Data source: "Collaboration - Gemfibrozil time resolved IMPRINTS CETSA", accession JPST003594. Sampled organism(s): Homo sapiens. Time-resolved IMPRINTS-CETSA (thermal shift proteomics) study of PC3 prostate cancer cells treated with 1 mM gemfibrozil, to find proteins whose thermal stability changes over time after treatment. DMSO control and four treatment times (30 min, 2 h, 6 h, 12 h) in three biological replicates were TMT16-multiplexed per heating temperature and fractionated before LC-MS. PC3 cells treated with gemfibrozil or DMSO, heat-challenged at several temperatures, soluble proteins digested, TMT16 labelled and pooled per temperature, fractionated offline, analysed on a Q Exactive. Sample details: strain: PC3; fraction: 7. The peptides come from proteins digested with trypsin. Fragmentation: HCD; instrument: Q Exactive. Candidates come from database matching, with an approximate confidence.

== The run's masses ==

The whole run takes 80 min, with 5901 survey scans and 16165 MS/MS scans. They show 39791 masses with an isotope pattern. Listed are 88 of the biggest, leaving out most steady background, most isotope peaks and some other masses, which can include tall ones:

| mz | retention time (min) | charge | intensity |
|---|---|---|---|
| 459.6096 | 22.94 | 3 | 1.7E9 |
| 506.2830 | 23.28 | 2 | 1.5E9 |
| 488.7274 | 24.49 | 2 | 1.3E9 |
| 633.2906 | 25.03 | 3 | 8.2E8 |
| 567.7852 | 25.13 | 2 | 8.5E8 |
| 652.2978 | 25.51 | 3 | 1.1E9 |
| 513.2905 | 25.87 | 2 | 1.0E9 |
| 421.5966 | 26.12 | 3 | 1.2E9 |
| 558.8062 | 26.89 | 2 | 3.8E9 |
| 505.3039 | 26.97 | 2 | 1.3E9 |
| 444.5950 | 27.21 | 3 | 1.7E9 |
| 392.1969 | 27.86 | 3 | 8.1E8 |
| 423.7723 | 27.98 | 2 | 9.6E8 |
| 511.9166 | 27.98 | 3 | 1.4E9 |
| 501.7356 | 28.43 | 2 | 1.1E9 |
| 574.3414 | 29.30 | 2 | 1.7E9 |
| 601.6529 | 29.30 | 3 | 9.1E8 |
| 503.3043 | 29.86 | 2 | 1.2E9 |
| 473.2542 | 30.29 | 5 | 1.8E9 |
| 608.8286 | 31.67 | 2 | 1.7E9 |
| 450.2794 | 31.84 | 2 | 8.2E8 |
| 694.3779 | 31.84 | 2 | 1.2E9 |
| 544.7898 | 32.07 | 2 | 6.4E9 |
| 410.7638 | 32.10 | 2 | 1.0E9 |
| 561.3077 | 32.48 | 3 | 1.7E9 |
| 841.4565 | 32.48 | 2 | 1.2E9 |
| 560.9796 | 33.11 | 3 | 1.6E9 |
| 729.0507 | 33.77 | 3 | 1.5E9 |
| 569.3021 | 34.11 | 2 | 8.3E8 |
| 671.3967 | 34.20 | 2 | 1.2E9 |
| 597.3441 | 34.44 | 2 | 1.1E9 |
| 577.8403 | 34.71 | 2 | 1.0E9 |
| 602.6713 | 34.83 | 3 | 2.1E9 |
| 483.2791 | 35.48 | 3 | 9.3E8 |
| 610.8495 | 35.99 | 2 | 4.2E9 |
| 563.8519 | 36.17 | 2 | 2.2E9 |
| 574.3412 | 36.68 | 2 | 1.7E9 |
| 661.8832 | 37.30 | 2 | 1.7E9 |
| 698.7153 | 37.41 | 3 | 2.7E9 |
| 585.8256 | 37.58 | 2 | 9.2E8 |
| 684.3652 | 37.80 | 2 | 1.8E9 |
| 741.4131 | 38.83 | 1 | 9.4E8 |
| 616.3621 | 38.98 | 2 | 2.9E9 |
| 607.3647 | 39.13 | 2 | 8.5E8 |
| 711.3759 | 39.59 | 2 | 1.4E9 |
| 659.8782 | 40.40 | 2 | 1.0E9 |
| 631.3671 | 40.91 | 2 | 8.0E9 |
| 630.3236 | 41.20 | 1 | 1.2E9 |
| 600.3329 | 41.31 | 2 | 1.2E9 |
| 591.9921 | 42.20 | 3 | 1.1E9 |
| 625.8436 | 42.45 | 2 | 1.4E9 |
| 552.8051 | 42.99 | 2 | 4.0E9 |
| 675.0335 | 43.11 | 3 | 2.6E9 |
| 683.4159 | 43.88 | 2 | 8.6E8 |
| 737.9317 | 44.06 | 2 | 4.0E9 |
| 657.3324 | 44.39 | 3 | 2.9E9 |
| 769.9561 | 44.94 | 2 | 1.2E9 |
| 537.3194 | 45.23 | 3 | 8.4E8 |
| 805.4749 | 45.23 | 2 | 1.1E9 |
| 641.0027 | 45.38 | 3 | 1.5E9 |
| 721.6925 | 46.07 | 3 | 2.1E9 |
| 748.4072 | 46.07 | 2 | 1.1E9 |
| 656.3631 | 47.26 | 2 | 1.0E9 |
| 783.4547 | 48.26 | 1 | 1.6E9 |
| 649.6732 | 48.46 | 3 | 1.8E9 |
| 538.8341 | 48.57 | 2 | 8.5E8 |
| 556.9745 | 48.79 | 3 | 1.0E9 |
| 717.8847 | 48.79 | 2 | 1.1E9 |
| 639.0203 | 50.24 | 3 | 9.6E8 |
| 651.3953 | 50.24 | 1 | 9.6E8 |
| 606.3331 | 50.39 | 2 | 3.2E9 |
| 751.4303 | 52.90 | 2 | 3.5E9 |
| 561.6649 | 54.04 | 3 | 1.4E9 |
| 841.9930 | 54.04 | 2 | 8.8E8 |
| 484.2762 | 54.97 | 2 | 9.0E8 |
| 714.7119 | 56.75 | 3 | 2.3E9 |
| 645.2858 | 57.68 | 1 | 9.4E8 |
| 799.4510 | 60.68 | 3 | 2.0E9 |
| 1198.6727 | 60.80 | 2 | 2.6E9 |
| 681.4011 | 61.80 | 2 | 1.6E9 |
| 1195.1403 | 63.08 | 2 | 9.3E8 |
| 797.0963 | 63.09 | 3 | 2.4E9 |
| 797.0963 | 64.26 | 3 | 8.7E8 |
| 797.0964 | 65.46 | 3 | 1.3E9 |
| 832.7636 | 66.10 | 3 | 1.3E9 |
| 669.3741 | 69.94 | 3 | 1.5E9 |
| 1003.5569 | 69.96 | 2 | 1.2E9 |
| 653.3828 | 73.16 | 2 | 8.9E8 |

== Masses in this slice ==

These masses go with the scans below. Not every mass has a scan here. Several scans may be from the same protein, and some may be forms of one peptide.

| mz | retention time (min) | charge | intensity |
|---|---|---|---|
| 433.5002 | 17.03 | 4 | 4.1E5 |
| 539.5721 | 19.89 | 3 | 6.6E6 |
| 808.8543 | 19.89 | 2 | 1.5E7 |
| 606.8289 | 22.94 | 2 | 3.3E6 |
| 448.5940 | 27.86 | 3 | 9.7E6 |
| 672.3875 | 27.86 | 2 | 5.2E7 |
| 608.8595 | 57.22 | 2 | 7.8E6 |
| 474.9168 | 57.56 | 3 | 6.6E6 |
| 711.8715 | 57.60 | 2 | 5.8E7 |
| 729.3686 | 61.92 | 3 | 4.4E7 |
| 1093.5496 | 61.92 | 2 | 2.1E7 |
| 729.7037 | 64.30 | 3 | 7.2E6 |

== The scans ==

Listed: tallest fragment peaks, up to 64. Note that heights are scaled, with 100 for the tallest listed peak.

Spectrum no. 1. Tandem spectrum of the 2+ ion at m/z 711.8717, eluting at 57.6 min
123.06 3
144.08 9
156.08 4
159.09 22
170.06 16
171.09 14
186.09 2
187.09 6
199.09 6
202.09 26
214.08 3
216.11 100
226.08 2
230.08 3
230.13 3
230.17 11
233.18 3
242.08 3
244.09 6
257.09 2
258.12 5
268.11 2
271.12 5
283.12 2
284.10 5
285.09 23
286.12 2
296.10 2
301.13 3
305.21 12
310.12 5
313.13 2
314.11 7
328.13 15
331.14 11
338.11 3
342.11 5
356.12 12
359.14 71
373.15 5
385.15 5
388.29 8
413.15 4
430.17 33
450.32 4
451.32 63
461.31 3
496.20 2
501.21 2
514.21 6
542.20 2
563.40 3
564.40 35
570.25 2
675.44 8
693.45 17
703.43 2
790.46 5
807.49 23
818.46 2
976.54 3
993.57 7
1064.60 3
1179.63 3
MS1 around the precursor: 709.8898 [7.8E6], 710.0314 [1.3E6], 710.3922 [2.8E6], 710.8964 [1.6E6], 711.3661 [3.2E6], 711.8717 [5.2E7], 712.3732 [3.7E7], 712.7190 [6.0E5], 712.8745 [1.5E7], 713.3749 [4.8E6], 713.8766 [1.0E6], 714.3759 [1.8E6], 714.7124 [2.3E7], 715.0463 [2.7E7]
Fragment ions: 159.09 [imm. W]; 305.21 [cleaved tag]; 413.15 [b3-17]; 430.17 [b3]; 451.32 [y1]; 564.40 [y2]; 675.44 [y3-18]; 693.45 [y3]; 790.46 [y4-17]; 807.49 [y4]; 976.54 [y5-17]; 993.57 [y5]
Best hit: (ac)-NLC(cam)WNEIK(tmtpro) (99%)
Protein: Dystrophin-related protein 2 (DRP2, Q13474)

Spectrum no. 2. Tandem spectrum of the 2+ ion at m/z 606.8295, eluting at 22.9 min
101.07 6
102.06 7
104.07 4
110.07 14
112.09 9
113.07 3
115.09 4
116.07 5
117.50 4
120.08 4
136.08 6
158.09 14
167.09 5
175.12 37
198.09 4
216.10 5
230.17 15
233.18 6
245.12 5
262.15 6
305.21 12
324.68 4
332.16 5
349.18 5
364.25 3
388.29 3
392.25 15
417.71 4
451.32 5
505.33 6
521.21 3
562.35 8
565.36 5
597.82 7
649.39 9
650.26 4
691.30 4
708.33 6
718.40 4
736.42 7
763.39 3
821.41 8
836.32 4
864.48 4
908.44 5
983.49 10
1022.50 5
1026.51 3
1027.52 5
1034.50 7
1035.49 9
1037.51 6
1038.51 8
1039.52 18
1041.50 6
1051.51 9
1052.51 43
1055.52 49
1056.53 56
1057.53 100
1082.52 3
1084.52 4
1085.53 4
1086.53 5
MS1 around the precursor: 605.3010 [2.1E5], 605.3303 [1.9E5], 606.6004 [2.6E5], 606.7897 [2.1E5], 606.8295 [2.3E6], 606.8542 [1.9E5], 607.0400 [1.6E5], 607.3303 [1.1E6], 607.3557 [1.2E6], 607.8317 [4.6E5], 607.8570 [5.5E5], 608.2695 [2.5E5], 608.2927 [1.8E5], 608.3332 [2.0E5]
Fragment ions: 101.07 [imm. Q]; 112.09 [imm. R-17]; 158.09 [y1-17]; 175.12 [y1]; 245.12 [y2-17]; 262.15 [y2]; 305.21 [cleaved tag]; 332.16 [y3-17]; 349.18 [y3]; 364.25 [a1]; 392.25 [b1]; 505.33 [b2]; 562.35 [b3]; 597.82 [precursor-18(2+)]; 649.39 [b4]; 691.30 [y7-17]; 708.33 [y7]; 718.40 [b5-18]; 736.42 [b5]; 821.41 [y8]; 864.48 [b6]
Best hit: (tmtpro)-SLGSSQSSR (99%)
Protein: Isoform 5 of Calpastatin (CAST, P20810-5)

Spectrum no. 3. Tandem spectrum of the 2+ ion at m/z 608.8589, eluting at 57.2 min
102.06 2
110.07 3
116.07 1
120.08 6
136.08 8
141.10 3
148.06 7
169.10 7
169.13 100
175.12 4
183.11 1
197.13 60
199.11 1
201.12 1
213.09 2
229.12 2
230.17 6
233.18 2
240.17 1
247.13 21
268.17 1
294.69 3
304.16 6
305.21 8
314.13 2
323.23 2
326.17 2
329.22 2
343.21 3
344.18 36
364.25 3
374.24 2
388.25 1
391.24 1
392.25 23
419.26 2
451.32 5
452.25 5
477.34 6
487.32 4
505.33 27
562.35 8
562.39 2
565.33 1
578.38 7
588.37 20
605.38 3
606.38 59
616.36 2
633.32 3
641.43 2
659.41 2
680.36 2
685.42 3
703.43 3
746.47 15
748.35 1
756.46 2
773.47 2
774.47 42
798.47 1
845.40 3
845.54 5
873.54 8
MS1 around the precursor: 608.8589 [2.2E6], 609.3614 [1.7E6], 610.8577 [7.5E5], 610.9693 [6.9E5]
Fragment ions: 102.06 [imm. E]; 141.10 [internal PA-28]; 148.06 [y1]; 169.10 [internal PA]; 169.13 [internal VP-28]; 197.13 [internal VP]; 199.11 [internal TP]; 229.12 [y2-18]; 247.13 [y2]; 268.17 [internal PAV]; 305.21 [cleaved tag]; 326.17 [y3-18]; 344.18 [y3]; 364.25 [a1]; 392.25 [b1]; 477.34 [a2]; 487.32 [b2-18]; 505.33 [b2]; 578.38 [a3]; 588.37 [b3-18]; 606.38 [b3]; 685.42 [b4-18]; 703.43 [b4]; 746.47 [a5]; 756.46 [b5-18]; 774.47 [b5]; 845.54 [a6]; 873.54 [b6]
Best hit: (tmtpro)-SLTPAVPVE (99%)
Protein: Isoform 5 of Calpastatin (CAST, P20810-5) (or a close relative)

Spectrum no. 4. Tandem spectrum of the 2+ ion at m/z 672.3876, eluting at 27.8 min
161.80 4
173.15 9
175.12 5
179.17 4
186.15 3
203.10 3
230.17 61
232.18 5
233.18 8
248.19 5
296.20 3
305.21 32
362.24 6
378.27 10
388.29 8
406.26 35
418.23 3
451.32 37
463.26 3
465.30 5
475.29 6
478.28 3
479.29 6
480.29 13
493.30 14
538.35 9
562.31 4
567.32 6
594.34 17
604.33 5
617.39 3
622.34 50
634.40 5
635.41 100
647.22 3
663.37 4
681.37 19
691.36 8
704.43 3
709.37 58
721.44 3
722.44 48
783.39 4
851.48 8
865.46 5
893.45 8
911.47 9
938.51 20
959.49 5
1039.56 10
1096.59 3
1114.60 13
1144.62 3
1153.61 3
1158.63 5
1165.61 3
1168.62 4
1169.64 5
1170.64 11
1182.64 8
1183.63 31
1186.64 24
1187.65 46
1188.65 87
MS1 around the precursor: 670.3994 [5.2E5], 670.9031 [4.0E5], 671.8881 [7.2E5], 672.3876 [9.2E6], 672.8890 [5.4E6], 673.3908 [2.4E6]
Fragment ions: 305.21 [cleaved tag]; 378.27 [a1]; 406.26 [b1]; 451.32 [y1]; 465.30 [a2]; 475.29 [b2-18]; 493.30 [b2]; 538.35 [y2]; 594.34 [a3]; 604.33 [b3-18]; 617.39 [y3-18]; 622.34 [b3]; 635.41 [y3]; 681.37 [a4]; 691.36 [b4-18]; 704.43 [y4-18]; 709.37 [b4]; 722.44 [y4]; 851.48 [y5]; 865.46 [a6]; 893.45 [b6]; 938.51 [y6]
Best hit: (tmtpro)-TSESPSK(tmtpro) (99%)
Protein: Isoform 5 of Calpastatin (CAST, P20810-5)

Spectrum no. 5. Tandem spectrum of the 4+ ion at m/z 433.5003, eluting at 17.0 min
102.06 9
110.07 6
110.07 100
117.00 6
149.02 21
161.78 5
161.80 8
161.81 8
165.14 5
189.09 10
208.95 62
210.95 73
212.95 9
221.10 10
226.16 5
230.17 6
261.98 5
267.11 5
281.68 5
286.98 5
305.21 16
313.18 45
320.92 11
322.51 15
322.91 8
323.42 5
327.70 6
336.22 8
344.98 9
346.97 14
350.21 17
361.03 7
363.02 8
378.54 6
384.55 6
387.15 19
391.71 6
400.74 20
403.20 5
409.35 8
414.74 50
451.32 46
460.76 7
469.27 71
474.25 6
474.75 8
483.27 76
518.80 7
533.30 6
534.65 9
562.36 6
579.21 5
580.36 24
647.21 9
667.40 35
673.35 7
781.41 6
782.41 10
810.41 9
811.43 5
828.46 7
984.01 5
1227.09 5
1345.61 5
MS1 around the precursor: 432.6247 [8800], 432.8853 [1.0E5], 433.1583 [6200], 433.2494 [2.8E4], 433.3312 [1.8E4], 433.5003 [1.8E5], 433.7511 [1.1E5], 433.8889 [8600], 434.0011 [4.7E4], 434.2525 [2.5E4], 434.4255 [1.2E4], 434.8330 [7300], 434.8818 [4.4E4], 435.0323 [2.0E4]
Fragment ions: 102.06 [imm. E]; 110.07 [imm. H]; 226.16 [y1(2+)]; 267.11 [internal HE]; 305.21 [cleaved tag]; 322.51 [b5(3+)]; 350.21 [b3(2+)]; 384.55 [b7(3+)]; 414.74 [b4(2+)]; 451.32 [y1]; 474.75 [b5-17(2+)]; 483.27 [b5(2+)]; 562.36 [y2-18]; 580.36 [y2]; 667.40 [y3]; 828.46 [b4]
Best hit: (tmtpro)-RTHEHVSEK(tmtpro) (99%)
Protein: Isoform 5 of Calpastatin (CAST, P20810-5)

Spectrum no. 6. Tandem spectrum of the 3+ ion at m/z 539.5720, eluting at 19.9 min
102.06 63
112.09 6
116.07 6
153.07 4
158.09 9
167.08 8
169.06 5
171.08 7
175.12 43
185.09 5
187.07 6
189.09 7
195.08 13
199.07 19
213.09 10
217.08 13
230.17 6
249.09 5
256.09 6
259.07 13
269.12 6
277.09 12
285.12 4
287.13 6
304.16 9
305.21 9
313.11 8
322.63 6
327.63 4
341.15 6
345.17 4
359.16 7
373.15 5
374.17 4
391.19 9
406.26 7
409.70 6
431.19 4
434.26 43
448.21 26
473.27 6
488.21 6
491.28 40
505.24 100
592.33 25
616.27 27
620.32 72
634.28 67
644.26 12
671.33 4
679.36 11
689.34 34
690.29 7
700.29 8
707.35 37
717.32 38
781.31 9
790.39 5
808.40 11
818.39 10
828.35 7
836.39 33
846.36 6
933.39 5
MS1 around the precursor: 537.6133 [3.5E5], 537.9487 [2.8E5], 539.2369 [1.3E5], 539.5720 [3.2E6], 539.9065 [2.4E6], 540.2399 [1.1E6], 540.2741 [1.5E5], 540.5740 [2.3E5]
Fragment ions: 102.06 [imm. E]; 112.09 [imm. R-17]; 158.09 [y1-17]; 169.06 [internal GE-18]; 175.12 [y1]; 187.07 [internal GE]; 189.09 [internal ES-28]; 199.07 [internal ES-18]; 217.08 [internal ES]; 249.09 [internal EM(ox)-28]; 259.07 [internal EM(ox)-18]; 277.09 [internal EM(ox)]; 287.13 [y2-17]; 304.16 [y2]; 305.21 [cleaved tag]; 374.17 [y3-17]; 391.19 [y3]; 406.26 [a1]; 431.19 [y4-17]; 434.26 [b1]; 448.21 [y4]; 473.27 [b2-18]; 488.21 [y5-17]; 491.28 [b2]; 505.24 [y5]; 592.33 [a3]; 616.27 [y6-18]; 620.32 [b3]; 634.28 [y6]; 679.36 [a4]; 689.34 [b4-18]; 707.35 [b4]; 717.32 [y7-64]; 781.31 [y7]; 808.40 [a5]; 818.39 [b5-18]; 836.39 [b5]; 846.36 [y8-64]; 933.39 [y9-64]
Best hit: (tmtpro)-EGESEM(ox)EGGSER (99%)
Protein: Transcription elongation factor A protein-like 4 (TCEAL4, Q96EI5)

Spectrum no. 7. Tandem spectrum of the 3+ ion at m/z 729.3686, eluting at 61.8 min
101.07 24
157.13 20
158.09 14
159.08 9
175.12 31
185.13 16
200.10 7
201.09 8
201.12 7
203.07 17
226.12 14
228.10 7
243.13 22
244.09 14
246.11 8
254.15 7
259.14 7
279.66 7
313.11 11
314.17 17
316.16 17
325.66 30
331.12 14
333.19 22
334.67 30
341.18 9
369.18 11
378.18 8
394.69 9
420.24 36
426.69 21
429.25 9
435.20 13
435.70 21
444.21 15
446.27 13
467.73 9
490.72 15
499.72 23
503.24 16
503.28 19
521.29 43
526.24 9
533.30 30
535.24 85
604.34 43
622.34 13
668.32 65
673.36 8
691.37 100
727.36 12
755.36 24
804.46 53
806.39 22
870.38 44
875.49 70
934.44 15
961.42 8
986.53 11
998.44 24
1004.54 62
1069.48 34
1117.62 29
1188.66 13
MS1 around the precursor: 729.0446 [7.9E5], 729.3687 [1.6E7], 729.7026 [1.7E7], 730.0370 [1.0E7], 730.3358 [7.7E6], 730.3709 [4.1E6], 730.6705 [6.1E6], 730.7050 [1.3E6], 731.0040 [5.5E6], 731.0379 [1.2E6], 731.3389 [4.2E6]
Fragment ions: 101.07 [imm. Q]; 157.13 [internal AL-28]; 158.09 [y1-17]; 159.08 [internal SA]; 175.12 [y1]; 185.13 [internal AL]; 200.10 [internal QA]; 201.09 [internal EA]; 201.12 [internal LS]; 203.07 [internal SD]; 228.10 [internal SAS-18]; 243.13 [internal LE]; 244.09 [internal DQ]; 246.11 [internal SAS]; 259.14 [y2-17]; 313.11 [internal SDQ-18]; 314.17 [internal ALE]; 316.16 [y3-17]; 331.12 [internal SDQ]; 333.19 [y3]; 420.24 [b1]; 429.25 [y4-17]; 446.27 [y4]; 503.28 [b2-18]; 521.29 [b2]; 533.30 [y5]; 604.34 [y6]; 668.32 [b3]; 673.36 [y7-18]; 691.37 [y7]; 727.36 [a4]; 755.36 [b4]; 804.46 [y8]; 806.39 [b5-64]; 870.38 [b5]; 875.49 [y9]; 934.44 [b6-64]; 986.53 [y10-18]; 998.44 [b6]; 1004.54 [y10]; 1069.48 [b7]; 1117.62 [y11]; 1188.66 [y12]
Best hit: (tmtpro)-DTM(ox)SDQALEALSASLGTR (99%)
Protein: Isoform 5 of Calpastatin (CAST, P20810-5) (or a close relative)

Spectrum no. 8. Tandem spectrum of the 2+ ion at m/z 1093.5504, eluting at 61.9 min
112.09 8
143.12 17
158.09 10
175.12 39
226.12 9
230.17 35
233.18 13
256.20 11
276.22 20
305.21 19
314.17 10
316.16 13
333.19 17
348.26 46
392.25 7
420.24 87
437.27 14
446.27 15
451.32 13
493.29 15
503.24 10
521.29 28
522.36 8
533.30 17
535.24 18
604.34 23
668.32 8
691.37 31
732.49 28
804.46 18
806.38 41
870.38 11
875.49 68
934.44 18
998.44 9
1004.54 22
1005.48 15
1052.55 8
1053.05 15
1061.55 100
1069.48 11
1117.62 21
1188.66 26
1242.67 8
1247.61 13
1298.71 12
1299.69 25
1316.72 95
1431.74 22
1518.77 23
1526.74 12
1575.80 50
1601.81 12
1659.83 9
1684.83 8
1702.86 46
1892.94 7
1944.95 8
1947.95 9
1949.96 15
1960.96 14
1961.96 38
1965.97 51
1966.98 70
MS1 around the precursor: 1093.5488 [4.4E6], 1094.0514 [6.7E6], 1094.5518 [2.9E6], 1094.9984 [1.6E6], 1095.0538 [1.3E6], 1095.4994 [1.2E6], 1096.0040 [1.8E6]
The same neutral mass as scan 7, in a different charge state and at about the same time. The peaks in common include that scan's y5, y6, y7, y8, y9, y10, y11 and y12.
Fragment ions: 112.09 [imm. R-17]; 158.09 [y1-17]; 175.12 [y1]; 305.21 [cleaved tag]; 314.17 [internal ALE]; 316.16 [y3-17]; 333.19 [y3]; 392.25 [a1]; 420.24 [b1]; 446.27 [y4]; 493.29 [a2]; 521.29 [b2]; 533.30 [y5]; 604.34 [y6]; 668.32 [b3]; 691.37 [y7]; 804.46 [y8]; 806.38 [b5-64]; 870.38 [b5]; 875.49 [y9]; 934.44 [b6-64]; 998.44 [b6]; 1004.54 [y10]; 1005.48 [b7-64]; 1061.55 [precursor-64(2+)]; 1069.48 [b7]; 1117.62 [y11]; 1188.66 [y12]; 1247.61 [b9-64]; 1298.71 [y13-18]; 1299.69 [y13-17]; 1316.72 [y13]; 1431.74 [y14]; 1518.77 [y15]; 1601.81 [y16-64]; 1702.86 [y17-64]; 1892.94 [b16-18]
Best hit: (tmtpro)-DTM(ox)SDQALEALSASLGTR (99%)
Protein: Isoform 5 of Calpastatin (CAST, P20810-5) (or a close relative)

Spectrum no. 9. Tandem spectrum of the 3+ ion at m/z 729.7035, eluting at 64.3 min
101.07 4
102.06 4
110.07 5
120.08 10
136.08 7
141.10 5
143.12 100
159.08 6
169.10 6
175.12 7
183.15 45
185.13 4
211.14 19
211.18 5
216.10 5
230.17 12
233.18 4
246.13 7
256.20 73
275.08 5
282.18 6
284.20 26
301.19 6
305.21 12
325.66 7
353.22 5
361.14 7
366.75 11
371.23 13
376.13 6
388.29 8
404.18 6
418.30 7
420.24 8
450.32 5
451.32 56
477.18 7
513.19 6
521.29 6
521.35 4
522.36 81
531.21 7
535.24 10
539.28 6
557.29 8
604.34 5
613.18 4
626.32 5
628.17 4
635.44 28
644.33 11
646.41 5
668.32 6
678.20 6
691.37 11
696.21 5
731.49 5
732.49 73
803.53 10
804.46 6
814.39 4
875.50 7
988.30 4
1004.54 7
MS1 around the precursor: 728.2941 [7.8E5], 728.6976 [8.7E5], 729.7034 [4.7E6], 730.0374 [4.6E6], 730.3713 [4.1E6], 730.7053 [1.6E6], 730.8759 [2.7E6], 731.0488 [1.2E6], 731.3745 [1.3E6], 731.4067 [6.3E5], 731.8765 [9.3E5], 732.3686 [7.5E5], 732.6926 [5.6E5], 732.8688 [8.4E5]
Fragment ions: 101.07 [imm. Q]; 102.06 [imm. E]; 175.12 [y1]; 305.21 [cleaved tag]; 420.24 [b1]; 521.29 [b2]; 604.34 [y6]; 668.32 [b3]; 691.37 [y7]; 804.46 [y8]; 875.50 [y9]; 1004.54 [y10]
Best hit: (tmtpro)-DTM(ox)SDQALEALSASLGTR as its M+1 isotope (90%)
Protein: Isoform 5 of Calpastatin (CAST, P20810-5) (or a close relative)

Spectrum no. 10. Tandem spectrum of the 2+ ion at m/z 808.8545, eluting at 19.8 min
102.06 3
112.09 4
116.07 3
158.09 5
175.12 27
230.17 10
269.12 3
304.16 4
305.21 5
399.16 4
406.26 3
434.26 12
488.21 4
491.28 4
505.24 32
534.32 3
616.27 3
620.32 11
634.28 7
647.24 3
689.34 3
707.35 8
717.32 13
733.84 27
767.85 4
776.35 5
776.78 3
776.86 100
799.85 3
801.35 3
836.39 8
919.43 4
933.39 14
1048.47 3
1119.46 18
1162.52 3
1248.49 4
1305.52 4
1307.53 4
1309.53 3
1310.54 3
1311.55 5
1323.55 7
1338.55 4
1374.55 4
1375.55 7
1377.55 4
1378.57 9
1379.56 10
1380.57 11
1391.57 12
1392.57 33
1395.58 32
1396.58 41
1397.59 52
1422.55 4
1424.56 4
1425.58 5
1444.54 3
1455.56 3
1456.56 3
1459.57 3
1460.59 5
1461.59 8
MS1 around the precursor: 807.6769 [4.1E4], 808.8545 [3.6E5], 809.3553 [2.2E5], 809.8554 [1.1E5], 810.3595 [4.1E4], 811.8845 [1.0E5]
The same neutral mass as scan 6, in a different charge state and at about the same time. Recurring here: that scan's b2, b3, b4, b5, y1, y2, y5 and y6.
Fragment ions: 102.06 [imm. E]; 112.09 [imm. R-17]; 158.09 [y1-17]; 175.12 [y1]; 304.16 [y2]; 305.21 [cleaved tag]; 406.26 [a1]; 434.26 [b1]; 488.21 [y5-17]; 491.28 [b2]; 505.24 [y5]; 616.27 [y6-18]; 620.32 [b3]; 634.28 [y6]; 689.34 [b4-18]; 707.35 [b4]; 717.32 [y7-64]; 776.86 [precursor-64(2+)]; 799.85 [precursor-18(2+)]; 836.39 [b5]; 919.43 [b6-64]; 933.39 [y9-64]; 1048.47 [b7-64]; 1119.46 [y11-64]; 1162.52 [b9-64]
Best hit: (tmtpro)-EGESEM(ox)EGGSER (99%)
Protein: Transcription elongation factor A protein-like 4 (TCEAL4, Q96EI5)

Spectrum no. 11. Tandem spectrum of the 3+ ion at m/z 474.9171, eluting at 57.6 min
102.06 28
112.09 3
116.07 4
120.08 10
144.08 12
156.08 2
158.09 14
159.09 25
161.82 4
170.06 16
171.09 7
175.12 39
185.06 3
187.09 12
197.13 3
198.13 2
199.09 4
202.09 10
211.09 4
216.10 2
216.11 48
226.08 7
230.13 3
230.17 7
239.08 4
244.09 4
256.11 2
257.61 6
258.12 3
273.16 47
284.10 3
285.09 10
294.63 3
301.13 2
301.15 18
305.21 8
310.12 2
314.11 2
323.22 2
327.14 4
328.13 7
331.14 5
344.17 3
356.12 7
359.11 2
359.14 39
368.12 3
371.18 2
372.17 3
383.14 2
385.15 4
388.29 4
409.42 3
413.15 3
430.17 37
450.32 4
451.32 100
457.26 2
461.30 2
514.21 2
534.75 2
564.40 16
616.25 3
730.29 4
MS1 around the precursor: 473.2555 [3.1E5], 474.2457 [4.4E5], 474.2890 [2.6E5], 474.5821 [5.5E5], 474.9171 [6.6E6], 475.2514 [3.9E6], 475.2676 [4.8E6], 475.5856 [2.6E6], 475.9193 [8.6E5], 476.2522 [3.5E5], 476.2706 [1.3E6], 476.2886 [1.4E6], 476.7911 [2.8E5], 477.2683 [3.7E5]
Same neutral mass as scan 1, in a different charge state and at about the same time. Recurring here: scan 1's b3, y1 and y2.
Fragment ions: 102.06 [imm. E]; 159.09 [imm. W]; 305.21 [cleaved tag]; 413.15 [b3-17]; 430.17 [b3]; 451.32 [y1]; 564.40 [y2]; 616.25 [b4]; 730.29 [b5]
Best hit: (ac)-NLC(cam)WNEIK(tmtpro) (98%)
Protein: Dystrophin-related protein 2 (DRP2, Q13474)

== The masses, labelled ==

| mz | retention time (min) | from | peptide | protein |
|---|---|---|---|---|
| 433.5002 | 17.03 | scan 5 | (tmtpro)-RTHEHVSEK(tmtpro) | CAST |
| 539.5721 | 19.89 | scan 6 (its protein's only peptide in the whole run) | (tmtpro)-EGESEM(ox)EGGSER | TCEAL4 (rests on one peptide) |
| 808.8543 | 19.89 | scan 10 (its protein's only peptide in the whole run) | (tmtpro)-EGESEM(ox)EGGSER | TCEAL4 (rests on one peptide) |
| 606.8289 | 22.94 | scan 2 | (tmtpro)-SLGSSQSSR | CAST |
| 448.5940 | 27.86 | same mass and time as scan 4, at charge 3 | (tmtpro)-TSESPSK(tmtpro) | CAST |
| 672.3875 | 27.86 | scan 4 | (tmtpro)-TSESPSK(tmtpro) | CAST |
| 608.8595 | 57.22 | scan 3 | (tmtpro)-SLTPAVPVE | CAST (or a close relative) |
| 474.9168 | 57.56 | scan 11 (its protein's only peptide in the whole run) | (ac)-NLC(cam)WNEIK(tmtpro) | DRP2 (rests on one peptide) |
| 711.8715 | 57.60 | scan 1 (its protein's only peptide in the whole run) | (ac)-NLC(cam)WNEIK(tmtpro) | DRP2 (rests on one peptide) |
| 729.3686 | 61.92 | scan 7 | (tmtpro)-DTM(ox)SDQALEALSASLGTR | CAST (or a close relative) |
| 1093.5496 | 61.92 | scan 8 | (tmtpro)-DTM(ox)SDQALEALSASLGTR | CAST (or a close relative) |
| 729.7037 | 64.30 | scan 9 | (tmtpro)-DTM(ox)SDQALEALSASLGTR as its M+1 isotope | CAST (or a close relative) |

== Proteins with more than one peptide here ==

- Scans 2, 3, 4, 5, 7, 8 and 9: 5 peptides of Isoform 5 of Calpastatin (CAST, P20810-5). These scans cover residues 22-37, 51-59, 194-202 and 332-349 of its 756 residues. 2 of the peptides could also come from a close relative.